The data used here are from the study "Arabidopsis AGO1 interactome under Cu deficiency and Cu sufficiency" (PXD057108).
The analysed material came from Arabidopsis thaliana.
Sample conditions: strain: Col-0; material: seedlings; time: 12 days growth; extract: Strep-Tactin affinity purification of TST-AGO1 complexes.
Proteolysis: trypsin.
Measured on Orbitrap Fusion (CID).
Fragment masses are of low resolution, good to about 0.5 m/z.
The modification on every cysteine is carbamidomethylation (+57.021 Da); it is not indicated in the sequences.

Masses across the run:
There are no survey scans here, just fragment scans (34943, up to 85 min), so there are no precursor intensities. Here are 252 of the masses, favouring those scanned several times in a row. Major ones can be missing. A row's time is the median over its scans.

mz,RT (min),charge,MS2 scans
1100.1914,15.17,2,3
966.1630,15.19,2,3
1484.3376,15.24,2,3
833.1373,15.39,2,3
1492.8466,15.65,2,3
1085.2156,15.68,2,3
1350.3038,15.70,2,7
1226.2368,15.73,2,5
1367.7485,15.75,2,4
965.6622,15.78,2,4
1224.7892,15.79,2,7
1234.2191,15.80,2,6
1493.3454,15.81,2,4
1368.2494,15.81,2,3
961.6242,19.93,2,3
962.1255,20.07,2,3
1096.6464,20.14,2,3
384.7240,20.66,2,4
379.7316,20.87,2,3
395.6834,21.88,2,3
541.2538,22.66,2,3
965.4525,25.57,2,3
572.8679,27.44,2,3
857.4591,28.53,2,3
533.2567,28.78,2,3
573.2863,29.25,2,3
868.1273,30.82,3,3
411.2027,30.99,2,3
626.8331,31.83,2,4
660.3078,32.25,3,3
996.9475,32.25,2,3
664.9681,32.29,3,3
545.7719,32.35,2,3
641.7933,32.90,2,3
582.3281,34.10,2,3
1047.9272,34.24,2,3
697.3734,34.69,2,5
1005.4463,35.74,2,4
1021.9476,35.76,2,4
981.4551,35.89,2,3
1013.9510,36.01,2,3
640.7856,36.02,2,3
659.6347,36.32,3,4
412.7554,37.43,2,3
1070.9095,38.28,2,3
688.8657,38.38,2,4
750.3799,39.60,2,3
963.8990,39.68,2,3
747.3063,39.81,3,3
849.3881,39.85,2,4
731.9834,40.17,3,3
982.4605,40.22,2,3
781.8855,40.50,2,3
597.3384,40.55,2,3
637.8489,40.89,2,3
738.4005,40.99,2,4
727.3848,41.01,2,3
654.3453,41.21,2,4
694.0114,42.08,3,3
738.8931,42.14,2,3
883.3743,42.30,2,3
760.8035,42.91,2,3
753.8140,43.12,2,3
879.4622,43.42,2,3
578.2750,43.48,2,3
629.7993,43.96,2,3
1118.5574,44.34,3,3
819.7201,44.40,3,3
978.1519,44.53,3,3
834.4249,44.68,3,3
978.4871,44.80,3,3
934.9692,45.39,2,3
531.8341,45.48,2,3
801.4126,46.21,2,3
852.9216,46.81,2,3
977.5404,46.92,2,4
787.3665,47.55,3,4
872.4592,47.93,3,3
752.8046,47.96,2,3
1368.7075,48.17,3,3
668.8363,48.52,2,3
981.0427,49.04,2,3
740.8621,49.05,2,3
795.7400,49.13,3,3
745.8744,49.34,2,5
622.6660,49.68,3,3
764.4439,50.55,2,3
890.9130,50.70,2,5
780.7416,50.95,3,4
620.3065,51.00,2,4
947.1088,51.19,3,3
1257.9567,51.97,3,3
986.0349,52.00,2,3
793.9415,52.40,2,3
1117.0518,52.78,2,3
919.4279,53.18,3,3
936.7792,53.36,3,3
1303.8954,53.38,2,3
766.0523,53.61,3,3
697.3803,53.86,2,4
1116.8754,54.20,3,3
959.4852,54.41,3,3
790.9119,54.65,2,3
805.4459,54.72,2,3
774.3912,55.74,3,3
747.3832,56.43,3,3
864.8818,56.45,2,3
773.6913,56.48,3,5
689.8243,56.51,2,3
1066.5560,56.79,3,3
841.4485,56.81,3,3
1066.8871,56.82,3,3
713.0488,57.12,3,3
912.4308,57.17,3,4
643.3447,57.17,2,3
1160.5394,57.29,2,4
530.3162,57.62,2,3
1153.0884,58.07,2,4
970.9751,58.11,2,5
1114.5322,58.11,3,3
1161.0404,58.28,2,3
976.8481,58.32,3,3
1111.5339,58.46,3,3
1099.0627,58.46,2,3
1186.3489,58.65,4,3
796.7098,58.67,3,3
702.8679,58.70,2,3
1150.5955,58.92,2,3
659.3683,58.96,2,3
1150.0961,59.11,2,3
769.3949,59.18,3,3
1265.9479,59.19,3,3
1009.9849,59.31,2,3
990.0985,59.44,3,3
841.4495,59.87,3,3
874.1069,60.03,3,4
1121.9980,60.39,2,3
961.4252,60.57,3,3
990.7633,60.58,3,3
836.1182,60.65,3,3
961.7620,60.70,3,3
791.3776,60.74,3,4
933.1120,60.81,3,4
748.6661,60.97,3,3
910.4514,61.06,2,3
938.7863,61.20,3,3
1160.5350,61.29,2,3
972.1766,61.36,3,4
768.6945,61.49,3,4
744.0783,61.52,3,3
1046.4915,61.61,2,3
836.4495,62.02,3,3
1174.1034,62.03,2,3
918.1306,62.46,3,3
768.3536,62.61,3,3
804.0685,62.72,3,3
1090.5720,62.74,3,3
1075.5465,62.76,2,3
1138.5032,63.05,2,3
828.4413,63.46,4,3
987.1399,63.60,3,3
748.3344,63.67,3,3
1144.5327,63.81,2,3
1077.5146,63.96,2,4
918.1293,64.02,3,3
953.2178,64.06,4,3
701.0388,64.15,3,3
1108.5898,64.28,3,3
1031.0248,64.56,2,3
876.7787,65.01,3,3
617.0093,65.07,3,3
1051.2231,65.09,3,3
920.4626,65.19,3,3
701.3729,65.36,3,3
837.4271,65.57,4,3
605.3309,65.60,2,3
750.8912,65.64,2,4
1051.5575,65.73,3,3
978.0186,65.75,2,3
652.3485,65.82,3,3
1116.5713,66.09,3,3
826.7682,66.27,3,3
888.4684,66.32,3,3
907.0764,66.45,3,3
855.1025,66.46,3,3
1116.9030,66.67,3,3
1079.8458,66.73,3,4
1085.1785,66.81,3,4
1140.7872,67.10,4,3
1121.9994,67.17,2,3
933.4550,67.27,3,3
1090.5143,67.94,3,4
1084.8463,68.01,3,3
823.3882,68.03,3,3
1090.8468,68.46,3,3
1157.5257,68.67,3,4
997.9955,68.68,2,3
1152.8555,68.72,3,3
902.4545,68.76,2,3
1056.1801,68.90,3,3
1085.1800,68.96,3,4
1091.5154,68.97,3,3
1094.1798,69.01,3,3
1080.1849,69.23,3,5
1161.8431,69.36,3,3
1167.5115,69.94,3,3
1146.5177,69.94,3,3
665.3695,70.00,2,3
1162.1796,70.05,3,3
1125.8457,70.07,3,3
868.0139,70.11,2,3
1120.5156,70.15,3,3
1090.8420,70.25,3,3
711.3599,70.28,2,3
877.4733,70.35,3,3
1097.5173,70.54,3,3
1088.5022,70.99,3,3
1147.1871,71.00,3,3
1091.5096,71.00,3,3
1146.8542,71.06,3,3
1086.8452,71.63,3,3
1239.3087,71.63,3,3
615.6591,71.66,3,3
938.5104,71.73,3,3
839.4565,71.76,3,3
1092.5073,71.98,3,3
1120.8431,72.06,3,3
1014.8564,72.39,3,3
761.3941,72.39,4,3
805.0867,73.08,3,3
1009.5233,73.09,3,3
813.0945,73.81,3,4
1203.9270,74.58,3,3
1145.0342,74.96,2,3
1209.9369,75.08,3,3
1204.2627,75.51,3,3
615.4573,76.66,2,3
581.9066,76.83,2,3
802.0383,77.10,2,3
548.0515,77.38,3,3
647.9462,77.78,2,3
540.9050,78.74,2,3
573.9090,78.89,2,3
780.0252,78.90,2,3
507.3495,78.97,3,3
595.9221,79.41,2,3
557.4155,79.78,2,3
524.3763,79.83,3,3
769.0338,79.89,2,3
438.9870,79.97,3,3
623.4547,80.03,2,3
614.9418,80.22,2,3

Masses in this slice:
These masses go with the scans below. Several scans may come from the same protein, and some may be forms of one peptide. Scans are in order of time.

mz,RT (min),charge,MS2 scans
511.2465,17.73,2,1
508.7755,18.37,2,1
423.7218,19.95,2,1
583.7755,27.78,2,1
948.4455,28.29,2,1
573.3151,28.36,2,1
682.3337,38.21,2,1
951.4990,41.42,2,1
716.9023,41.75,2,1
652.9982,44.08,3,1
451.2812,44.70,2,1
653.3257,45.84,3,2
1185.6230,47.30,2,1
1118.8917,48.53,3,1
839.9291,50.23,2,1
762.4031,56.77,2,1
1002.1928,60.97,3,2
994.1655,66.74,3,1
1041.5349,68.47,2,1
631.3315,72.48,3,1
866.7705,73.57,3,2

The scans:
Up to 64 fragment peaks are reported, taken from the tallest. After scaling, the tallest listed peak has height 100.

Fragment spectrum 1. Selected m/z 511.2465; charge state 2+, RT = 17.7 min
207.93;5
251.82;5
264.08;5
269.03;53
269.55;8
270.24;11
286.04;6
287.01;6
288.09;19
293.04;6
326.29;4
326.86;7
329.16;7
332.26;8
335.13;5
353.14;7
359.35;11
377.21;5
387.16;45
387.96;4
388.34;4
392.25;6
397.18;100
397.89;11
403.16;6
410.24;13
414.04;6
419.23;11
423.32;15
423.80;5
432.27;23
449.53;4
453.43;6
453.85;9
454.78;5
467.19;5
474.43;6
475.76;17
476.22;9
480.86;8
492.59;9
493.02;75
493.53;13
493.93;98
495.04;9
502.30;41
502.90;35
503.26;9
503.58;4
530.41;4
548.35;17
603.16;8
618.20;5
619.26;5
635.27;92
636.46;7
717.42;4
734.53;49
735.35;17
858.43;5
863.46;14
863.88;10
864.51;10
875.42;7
Leading candidate: ASEVSESGQK, probability 99%
Ions assigned:
288.09 b3
332.26 y3
387.16 b4
387.96 b4 13C
419.23 y4
432.27 y8(2+)
474.43 b5
475.76 y9(2+)
502.30 precursor-H2O(2+)
530.41 y5-H2O
548.35 y5
603.16 b6
618.20 y6-NH3
635.27 y6
636.46 y6 13C
717.42 y7-NH3
734.53 y7
735.35 y7 13C
858.43 b9-NH3
863.46 y8
875.42 b9

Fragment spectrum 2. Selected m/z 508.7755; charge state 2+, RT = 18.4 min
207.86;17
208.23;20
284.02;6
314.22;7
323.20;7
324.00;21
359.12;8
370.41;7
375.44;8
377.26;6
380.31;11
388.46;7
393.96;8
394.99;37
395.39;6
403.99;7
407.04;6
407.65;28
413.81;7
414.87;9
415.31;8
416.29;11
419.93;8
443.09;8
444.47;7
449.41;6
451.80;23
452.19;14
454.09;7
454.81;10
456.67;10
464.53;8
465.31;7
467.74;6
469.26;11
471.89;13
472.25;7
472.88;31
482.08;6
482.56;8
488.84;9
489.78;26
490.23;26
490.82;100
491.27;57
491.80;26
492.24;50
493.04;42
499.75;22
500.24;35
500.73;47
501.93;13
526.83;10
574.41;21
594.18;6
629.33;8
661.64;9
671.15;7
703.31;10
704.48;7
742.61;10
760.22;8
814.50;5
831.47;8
Leading candidate: NAQEGEIKK, probability 99%
Ions assigned:
314.22 b3
370.41 y3-H2O
388.46 y3
416.29 y7(2+)
451.80 y8(2+)
472.25 a5
482.08 b5-H2O
499.75 precursor-H2O(2+)
500.73 precursor-NH3(2+)
574.41 y5
629.33 b6
703.31 y6
814.50 y7-NH3
831.47 y7

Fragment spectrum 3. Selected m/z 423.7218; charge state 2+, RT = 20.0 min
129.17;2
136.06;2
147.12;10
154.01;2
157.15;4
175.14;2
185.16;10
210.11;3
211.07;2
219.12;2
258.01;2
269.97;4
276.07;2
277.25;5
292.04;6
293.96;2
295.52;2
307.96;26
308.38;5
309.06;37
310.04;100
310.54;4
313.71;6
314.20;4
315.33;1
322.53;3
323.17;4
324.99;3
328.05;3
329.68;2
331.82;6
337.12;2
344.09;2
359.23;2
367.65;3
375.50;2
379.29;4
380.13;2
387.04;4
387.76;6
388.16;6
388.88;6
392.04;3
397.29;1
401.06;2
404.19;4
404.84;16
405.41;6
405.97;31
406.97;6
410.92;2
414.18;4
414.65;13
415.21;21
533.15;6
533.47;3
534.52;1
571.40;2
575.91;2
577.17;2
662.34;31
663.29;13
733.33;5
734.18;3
Leading candidate: LAEEQTR, probability 99%
Ions assigned:
185.16 b2
314.20 b3
404.19 y3
414.65 precursor-H2O(2+)
662.34 y5
663.29 y5 13C
733.33 y6
734.18 y6 13C

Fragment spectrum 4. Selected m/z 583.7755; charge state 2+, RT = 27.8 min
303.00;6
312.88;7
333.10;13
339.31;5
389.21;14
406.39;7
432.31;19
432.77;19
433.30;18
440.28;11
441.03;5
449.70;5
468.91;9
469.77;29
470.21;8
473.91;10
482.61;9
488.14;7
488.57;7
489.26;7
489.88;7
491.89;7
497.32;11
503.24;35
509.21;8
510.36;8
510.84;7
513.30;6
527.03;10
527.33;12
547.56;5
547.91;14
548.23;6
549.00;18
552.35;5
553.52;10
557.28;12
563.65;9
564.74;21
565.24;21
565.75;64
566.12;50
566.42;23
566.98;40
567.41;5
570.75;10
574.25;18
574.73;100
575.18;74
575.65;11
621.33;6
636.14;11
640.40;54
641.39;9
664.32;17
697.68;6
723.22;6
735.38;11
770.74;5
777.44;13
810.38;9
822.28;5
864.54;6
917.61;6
Leading candidate: (+42.01)-MESHHASLGR, probability 99%
Ions assigned:
303.00 b2
389.21 y7(2+)
432.31 y4
432.77 y8(2+)
503.24 y5
509.21 b4-H2O
527.33 b4
574.73 precursor-H2O(2+)
640.40 y6
641.39 y6 13C
664.32 b5
735.38 b6
777.44 y7
822.28 b7
864.54 y8

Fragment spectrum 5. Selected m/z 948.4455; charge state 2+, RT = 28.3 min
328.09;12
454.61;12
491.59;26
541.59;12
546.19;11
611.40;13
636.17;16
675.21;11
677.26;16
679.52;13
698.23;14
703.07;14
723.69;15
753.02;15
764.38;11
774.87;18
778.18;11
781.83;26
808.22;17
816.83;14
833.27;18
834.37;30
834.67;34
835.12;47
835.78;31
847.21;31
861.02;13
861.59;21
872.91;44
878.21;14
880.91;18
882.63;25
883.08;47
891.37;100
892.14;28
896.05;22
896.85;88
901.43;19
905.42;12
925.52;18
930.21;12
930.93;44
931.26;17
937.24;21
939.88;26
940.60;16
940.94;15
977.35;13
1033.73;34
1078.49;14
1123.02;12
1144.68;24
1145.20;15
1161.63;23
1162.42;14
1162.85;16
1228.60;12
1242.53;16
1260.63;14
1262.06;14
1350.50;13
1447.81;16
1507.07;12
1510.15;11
Leading candidate: FSSQGEVQGDTVDKQDR, probability 90%
Ions assigned:
546.19 y4
636.17 b6
861.59 y7
939.88 precursor-H2O(2+)
1033.73 y9
1144.68 y10-NH3
1161.63 y10
1260.63 y11
1350.50 b13

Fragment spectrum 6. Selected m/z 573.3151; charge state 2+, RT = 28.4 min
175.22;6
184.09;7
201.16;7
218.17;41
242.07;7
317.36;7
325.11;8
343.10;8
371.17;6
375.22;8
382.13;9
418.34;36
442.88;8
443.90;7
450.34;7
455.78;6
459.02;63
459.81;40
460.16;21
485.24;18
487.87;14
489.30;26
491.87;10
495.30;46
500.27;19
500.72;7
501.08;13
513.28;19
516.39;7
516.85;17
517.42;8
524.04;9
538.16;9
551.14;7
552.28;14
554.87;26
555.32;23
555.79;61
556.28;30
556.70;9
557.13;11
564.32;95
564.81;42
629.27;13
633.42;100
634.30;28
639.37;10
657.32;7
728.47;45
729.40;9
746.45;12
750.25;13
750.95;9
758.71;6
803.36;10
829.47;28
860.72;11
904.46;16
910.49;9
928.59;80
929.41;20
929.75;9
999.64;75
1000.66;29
Leading candidate: LKQDGSVTVAQ, probability 99%
Ions assigned:
201.16 y2-NH3
218.17 y2
317.36 y3
418.34 y4
485.24 b4
516.85 y10(2+)
517.42 y5
564.32 precursor-H2O(2+)
629.27 b6
728.47 b7
729.40 b7 13C
829.47 b8
904.46 y9
910.49 b9-H2O
928.59 b9
929.41 b9 13C
999.64 b10
1000.66 b10 13C

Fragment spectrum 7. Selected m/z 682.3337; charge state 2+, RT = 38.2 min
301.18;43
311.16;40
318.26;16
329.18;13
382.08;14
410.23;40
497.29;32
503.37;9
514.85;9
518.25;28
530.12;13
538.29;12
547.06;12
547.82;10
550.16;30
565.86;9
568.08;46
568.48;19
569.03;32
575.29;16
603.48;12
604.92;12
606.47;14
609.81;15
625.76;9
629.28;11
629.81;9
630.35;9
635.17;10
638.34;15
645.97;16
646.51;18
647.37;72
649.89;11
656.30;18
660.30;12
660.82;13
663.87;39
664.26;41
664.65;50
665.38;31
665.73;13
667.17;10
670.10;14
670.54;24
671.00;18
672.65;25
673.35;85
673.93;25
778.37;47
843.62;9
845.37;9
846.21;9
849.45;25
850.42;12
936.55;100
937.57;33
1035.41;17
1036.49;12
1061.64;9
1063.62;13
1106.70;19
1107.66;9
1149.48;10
Leading candidate: EQAVSAMESINGK, probability 99%
Ions assigned:
301.18 a3
311.16 b3-H2O
318.26 y3
329.18 b3
410.23 b4-H2O
497.29 b5-H2O
518.25 y5
647.37 y6
673.35 precursor-H2O(2+)
778.37 y7
846.21 b8
849.45 y8
850.42 y8 13C
936.55 y9
937.57 y9 13C
1035.41 y10
1036.49 y10 13C
1106.70 y11
1107.66 y11 13C

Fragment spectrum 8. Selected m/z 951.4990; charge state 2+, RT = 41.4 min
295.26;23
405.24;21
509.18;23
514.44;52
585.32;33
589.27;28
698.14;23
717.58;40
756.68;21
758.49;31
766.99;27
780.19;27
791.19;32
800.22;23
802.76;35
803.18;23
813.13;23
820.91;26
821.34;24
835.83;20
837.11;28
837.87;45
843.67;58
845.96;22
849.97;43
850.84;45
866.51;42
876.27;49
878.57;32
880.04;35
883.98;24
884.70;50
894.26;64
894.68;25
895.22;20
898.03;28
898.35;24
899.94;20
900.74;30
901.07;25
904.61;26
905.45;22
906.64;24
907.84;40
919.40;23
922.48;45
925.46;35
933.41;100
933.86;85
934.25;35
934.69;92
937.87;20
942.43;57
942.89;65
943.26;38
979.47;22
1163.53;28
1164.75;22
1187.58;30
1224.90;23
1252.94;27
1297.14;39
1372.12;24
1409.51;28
Leading candidate: QAAVVHSDDLPALAPQNR, probability 90%
Ions assigned:
514.44 y4
585.32 y5
589.27 b6-NH3
717.58 y13(2+)
766.99 y14(2+)
866.51 y8
942.89 precursor-H2O(2+)
979.47 y9

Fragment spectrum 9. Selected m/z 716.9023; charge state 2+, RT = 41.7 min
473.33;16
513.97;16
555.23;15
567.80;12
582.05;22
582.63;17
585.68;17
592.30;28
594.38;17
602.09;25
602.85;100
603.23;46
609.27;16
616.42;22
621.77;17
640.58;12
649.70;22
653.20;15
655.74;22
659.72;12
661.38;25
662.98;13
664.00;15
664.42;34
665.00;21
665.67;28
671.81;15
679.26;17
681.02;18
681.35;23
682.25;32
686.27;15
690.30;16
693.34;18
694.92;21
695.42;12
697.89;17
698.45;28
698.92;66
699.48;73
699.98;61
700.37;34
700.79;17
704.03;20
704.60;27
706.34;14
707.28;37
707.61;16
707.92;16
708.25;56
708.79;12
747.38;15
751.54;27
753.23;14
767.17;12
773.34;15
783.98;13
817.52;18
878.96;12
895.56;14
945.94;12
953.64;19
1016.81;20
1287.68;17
Leading candidate: GRDVYILGAANVGK, probability 90%
Ions assigned:
616.42 y7
704.60 b6
708.25 precursor-H2O(2+)
817.52 b7
1016.81 b10

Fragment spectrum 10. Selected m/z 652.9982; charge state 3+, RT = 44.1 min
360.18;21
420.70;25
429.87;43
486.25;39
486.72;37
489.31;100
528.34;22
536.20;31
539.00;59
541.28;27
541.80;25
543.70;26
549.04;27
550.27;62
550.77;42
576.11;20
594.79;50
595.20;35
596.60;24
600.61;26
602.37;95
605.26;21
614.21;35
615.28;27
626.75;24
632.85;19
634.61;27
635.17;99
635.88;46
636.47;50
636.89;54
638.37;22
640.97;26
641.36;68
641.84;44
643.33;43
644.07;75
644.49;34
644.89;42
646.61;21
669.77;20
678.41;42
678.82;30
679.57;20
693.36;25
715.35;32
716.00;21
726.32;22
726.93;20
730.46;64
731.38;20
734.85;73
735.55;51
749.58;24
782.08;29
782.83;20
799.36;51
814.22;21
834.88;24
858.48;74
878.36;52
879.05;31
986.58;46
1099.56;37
Leading candidate: NSEELREGAIQQLENAR, probability 99%
Ions assigned:
360.18 y3
429.87 b7(2+) or y7(2+)
486.25 y8(2+)
489.31 y4
550.27 y10(2+) or b10(2+)
602.37 y5
678.41 b12(2+)
693.36 y12(2+)
730.46 y6
731.38 y6 13C
734.85 b13(2+)
749.58 y13(2+)
799.36 b14(2+)
814.22 y14(2+)
858.48 y7 or b7
986.58 b9
1099.56 b10 or y10

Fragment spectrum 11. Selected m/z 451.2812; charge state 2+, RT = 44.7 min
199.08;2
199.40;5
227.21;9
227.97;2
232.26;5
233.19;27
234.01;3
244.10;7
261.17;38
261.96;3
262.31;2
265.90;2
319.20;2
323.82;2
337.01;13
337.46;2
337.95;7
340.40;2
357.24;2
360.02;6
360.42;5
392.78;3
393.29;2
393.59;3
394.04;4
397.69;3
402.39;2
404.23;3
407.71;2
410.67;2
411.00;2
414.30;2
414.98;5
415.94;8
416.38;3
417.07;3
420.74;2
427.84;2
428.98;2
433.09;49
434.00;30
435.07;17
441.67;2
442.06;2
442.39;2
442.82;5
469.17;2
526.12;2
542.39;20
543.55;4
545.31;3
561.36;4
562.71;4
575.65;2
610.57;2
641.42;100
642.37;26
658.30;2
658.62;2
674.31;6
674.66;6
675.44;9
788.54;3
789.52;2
Leading candidate: LFVGQIPK, probability 98%
Ions assigned:
227.21 y2-NH3
233.19 a2
244.10 y2
261.17 b2
542.39 y5
543.55 y5 13C
545.31 b5
641.42 y6
642.37 y6 13C
658.30 b6
788.54 y7

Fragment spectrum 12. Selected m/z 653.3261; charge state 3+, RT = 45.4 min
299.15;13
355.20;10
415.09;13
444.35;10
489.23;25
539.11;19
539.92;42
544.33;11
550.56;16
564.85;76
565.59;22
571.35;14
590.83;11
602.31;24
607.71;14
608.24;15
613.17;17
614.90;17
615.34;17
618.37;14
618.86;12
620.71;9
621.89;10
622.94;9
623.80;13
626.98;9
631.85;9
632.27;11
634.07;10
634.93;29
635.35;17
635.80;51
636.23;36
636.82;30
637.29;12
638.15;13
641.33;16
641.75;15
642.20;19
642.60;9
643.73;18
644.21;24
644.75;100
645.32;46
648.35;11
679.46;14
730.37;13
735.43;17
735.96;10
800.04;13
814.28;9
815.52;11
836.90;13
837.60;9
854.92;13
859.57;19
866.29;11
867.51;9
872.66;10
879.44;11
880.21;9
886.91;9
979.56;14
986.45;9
Leading candidate: NSEELREGAIQ(+0.98)QLENAR, probability 40%; or other, probability 60%
Ions assigned:
489.23 y4
602.31 y5
614.90 b11(2+)
730.37 y6
735.43 b13(2+)
800.04 b14(2+)
859.57 y7
986.45 b9

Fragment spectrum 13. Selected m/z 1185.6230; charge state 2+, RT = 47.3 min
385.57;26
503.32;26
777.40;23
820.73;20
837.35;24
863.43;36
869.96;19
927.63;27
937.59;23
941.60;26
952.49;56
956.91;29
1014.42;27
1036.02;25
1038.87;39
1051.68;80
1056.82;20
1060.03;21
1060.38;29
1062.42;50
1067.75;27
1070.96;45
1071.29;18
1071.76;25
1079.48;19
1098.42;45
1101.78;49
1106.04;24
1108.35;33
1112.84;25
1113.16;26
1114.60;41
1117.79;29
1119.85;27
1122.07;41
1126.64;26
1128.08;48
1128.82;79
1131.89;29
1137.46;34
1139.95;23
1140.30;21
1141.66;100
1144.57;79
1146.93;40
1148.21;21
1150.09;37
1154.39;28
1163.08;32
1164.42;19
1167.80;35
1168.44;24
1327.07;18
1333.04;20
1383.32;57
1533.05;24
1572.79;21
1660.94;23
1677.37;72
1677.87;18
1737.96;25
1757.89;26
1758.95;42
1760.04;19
Leading candidate: VNGYSEIEREKLNLINSTYK, probability 90%
Ions assigned:
503.32 b5-H2O
952.49 y8
1112.84 b19(2+)
1758.95 b15
1760.04 b15 13C

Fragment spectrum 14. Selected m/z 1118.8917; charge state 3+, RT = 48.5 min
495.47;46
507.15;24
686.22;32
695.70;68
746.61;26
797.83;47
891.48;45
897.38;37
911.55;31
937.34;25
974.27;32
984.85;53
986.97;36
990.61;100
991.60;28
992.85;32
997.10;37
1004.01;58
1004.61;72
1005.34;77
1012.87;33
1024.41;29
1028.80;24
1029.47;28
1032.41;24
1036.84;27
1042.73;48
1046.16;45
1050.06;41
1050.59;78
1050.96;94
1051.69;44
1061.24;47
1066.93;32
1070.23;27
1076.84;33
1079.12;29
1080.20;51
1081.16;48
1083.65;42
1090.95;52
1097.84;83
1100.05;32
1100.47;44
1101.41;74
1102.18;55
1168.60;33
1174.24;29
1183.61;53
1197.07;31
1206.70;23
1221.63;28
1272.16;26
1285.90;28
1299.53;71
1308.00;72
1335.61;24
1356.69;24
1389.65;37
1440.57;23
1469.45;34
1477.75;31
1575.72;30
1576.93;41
Leading candidate: AESLQLVANQTTPKPGSEIPSSQ(+0.98)PLDSNSDSR, probability 30%; or AESLQLVANQTTPKPGSEIPSSQPLDSNSDSR as its M+1 isotope, probability 20%; or AESLQLVANQTTPKPGSEIPSSQPLDSN(+0.98)SDSR, probability 20%; or other, probability 30%
Ions assigned (top candidate):
937.34 y18(2+)
990.61 y9
991.60 y9 13C
1050.06 y20(2+)
1100.47 y21(2+)
1174.24 b23-H2O(2+)
1206.70 y11 or y23-NH3(2+)
1272.16 y24(2+)
1308.00 y25(2+)
1335.61 b13-H2O
1389.65 b27(2+)
1477.75 y28(2+)

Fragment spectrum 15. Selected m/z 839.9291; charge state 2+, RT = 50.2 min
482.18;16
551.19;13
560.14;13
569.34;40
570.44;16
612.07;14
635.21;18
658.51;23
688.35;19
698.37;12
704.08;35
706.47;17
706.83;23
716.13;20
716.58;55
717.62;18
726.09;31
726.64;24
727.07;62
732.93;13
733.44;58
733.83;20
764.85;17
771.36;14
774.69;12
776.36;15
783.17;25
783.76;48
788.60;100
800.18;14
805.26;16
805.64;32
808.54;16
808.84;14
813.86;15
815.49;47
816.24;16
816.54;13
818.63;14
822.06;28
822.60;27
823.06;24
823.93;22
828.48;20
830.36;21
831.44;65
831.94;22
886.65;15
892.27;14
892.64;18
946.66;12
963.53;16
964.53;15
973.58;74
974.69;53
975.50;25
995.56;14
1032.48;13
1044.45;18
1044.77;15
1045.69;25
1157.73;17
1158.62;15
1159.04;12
Leading candidate: FTDSALASAVFSPTHK, probability 99%
Ions assigned:
569.34 y5
570.44 y5 13C
658.51 y13(2+)
688.35 b7-H2O
706.47 b7
716.13 y14(2+)
716.58 y6
717.62 y6 13C
815.49 y7
886.65 y8
963.53 b10
973.58 y9
974.69 y9 13C
1157.73 y11

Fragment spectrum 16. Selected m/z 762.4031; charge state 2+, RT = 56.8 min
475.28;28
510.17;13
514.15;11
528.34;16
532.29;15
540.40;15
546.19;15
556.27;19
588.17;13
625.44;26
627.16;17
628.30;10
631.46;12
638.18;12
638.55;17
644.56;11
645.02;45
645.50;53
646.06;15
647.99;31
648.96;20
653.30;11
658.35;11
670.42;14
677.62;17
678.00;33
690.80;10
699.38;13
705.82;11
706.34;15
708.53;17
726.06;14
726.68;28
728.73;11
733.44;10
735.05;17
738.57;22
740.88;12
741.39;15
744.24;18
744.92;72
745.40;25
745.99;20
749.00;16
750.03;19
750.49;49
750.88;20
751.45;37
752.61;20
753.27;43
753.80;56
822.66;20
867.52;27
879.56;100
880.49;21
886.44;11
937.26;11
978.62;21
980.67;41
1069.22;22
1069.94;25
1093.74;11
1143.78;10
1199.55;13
Leading candidate: LSETDVGALYSQLK, probability 99%
Ions assigned:
475.28 y4
528.34 b5-H2O
546.19 b5
638.55 y5
645.50 b6
733.44 y6-H2O
753.80 precursor-H2O(2+)
822.66 y7
879.56 y8
880.49 y8 13C
886.44 b9
978.62 y9
1093.74 y10

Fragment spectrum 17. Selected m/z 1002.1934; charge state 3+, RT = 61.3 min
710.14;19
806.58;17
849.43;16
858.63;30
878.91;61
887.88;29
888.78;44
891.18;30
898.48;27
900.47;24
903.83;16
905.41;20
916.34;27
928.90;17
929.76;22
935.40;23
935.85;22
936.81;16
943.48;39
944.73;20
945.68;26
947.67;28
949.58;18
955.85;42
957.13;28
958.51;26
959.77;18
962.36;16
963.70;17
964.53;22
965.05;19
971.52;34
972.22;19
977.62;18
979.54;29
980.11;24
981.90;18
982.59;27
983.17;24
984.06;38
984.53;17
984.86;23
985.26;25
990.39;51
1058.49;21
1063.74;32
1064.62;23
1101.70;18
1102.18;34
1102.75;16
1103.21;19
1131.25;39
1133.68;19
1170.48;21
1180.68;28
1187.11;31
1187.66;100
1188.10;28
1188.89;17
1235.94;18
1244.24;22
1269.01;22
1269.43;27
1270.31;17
Leading candidate: not identified

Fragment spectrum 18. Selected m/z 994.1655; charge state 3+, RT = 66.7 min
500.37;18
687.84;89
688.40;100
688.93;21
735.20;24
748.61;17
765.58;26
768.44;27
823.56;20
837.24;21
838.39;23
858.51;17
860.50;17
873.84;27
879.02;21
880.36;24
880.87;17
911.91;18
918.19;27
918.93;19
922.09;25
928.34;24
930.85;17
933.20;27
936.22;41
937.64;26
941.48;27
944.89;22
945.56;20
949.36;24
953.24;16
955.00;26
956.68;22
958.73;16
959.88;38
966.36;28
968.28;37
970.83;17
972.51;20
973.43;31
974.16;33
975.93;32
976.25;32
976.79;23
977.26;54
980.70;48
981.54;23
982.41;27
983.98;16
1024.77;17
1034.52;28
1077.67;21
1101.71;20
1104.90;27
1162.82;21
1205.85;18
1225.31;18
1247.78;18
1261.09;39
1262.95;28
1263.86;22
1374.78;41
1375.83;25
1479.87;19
Leading candidate: VLASSVGLVSSNSEFGAPPFDSIQDVNSR as its M+1 isotope, probability 35%; or other, probability 65%
Ions assigned:
687.84 y12(2+)
974.16 b20(2+)
1077.67 y20(2+)
1374.78 y12
1375.83 y12 13C

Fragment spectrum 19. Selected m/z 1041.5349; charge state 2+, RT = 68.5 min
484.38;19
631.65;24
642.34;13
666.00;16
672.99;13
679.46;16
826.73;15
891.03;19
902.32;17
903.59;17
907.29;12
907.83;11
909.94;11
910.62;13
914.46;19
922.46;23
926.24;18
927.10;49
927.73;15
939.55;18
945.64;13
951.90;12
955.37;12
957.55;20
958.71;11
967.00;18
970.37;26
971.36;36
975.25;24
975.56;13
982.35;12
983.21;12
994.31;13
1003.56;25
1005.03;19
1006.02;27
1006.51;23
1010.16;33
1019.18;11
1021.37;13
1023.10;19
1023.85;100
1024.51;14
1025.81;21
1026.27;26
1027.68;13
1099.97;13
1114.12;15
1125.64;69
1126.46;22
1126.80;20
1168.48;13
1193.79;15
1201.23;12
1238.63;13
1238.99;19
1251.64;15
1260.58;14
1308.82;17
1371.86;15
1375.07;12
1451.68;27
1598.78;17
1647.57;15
Leading candidate: ASSGPDLSEIPNPADFPVIR, probability 90%
Ions assigned:
484.38 y4
631.65 y5
914.46 y8
939.55 b10-H2O
957.55 b10
958.71 b10 13C
1006.02 y19(2+)
1125.64 y10
1126.46 y10 13C
1168.48 b12
1238.63 y11
1451.68 b15
1598.78 b16

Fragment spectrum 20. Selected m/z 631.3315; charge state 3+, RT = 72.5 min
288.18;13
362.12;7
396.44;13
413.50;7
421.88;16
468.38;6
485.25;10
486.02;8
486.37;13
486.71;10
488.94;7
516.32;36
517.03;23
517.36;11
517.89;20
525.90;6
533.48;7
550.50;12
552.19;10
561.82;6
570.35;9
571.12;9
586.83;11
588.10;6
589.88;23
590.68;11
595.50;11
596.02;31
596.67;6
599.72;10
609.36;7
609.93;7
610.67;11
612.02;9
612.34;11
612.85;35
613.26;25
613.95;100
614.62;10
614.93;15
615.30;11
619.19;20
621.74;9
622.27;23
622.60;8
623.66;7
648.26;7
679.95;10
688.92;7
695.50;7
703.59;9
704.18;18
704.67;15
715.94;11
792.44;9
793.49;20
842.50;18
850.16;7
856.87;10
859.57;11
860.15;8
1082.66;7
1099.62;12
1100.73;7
Leading candidate: QNLEPLFEQYINNLR as its M+1 isotope, probability 30%; or ASDEVLEVEQKYNVIR, probability 20%; or other, probability 50%
Ions assigned (top candidate):
288.18 y2
421.88 b7(2+)
468.38 b4-NH3
485.25 b4
486.37 b8(2+)
516.32 y4
550.50 b9(2+)
612.34 y5-NH3
695.50 b6
704.18 y11(2+)
792.44 y6
793.49 b13-H2O(2+)
842.50 b7
850.16 b14-H2O(2+)
1099.62 b9
1100.73 b9 13C

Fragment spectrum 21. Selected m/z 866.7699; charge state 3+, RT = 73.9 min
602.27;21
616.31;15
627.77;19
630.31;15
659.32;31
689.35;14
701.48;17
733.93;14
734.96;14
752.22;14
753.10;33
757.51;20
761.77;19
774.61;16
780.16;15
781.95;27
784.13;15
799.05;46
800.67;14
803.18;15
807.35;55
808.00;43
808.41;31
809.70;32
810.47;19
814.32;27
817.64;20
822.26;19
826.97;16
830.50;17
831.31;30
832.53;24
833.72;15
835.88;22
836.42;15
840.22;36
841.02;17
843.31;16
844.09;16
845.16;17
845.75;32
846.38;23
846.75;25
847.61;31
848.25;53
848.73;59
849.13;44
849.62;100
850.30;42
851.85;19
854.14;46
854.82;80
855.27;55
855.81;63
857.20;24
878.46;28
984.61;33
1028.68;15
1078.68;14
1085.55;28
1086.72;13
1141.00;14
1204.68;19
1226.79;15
Leading candidate: none found

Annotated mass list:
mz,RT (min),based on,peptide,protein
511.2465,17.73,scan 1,ASEVSESGQK,MNC17.12
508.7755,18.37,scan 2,NAQEGEIKK,GFA2
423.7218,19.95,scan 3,LAEEQTR,MNC17.12
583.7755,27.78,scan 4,(+42.01)-MESHHASLGR,MNC17.12
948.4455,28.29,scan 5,FSSQGEVQGDTVDKQDR,RHON1
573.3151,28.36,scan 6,LKQDGSVTVAQ,MNC17.12
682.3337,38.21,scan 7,EQAVSAMESINGK,BRN1
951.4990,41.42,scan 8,QAAVVHSDDLPALAPQNR,NOA1
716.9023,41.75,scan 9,GRDVYILGAANVGK,NOA1
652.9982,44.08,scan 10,NSEELREGAIQQLENAR,atpF
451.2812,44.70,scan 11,LFVGQIPK,BRN1
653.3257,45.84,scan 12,NSEELREGAIQ(+0.98)QLENAR (only a guess),"atpF, if the peptide is right"
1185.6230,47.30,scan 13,VNGYSEIEREKLNLINSTYK,atpF
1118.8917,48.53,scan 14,AESLQLVANQTTPKPGSEIPSSQ(+0.98)PLDSNSDSR (only a guess),"Endonuclease or glycosyl hydrolase (A0A654FJZ8), if the peptide is right"
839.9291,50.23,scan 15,FTDSALASAVFSPTHK,At2g41900
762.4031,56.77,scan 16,LSETDVGALYSQLK,MNC17.12
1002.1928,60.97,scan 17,not assigned,-
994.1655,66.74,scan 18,VLASSVGLVSSNSEFGAPPFDSIQDVNSR as its M+1 isotope (only a guess),"PCFS4, if the peptide is right"
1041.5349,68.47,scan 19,ASSGPDLSEIPNPADFPVIR,MNC17.12
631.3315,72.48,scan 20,QNLEPLFEQYINNLR as its M+1 isotope (only a guess),"KRT5 of Homo sapiens (or a close relative), a contaminant, if the peptide is right"
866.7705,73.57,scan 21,not assigned,-

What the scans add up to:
- Scans 1, 3, 4, 6, 16 and 19: 6 peptides of AT5g59210/mnc17_100 (MNC17.12, Q8RY08). These scans cover residues 1-10, 28-47, 55-68, 219-225, 247-256 and 424-434 of its 434 residues.
- Scans 7 and 11: 2 peptides of RNA-binding protein BRN1 (BRN1, Q8LFS6). These scans cover residues 20-27 and 157-169 of its 441 residues.
- Scans 8 and 9: 2 peptides of NO-associated protein 1, chloroplastic/mitochondrial (NOA1, Q66GP9). These scans cover residues 279-292 and 354-371 of its 561 residues.
- Scans 10 and 13: 2 peptides of ATP synthase subunit b, chloroplastic (atpF, P56759). These scans cover residues 66-82 and 97-116 of its 184 residues. Scan 12 may belong here too.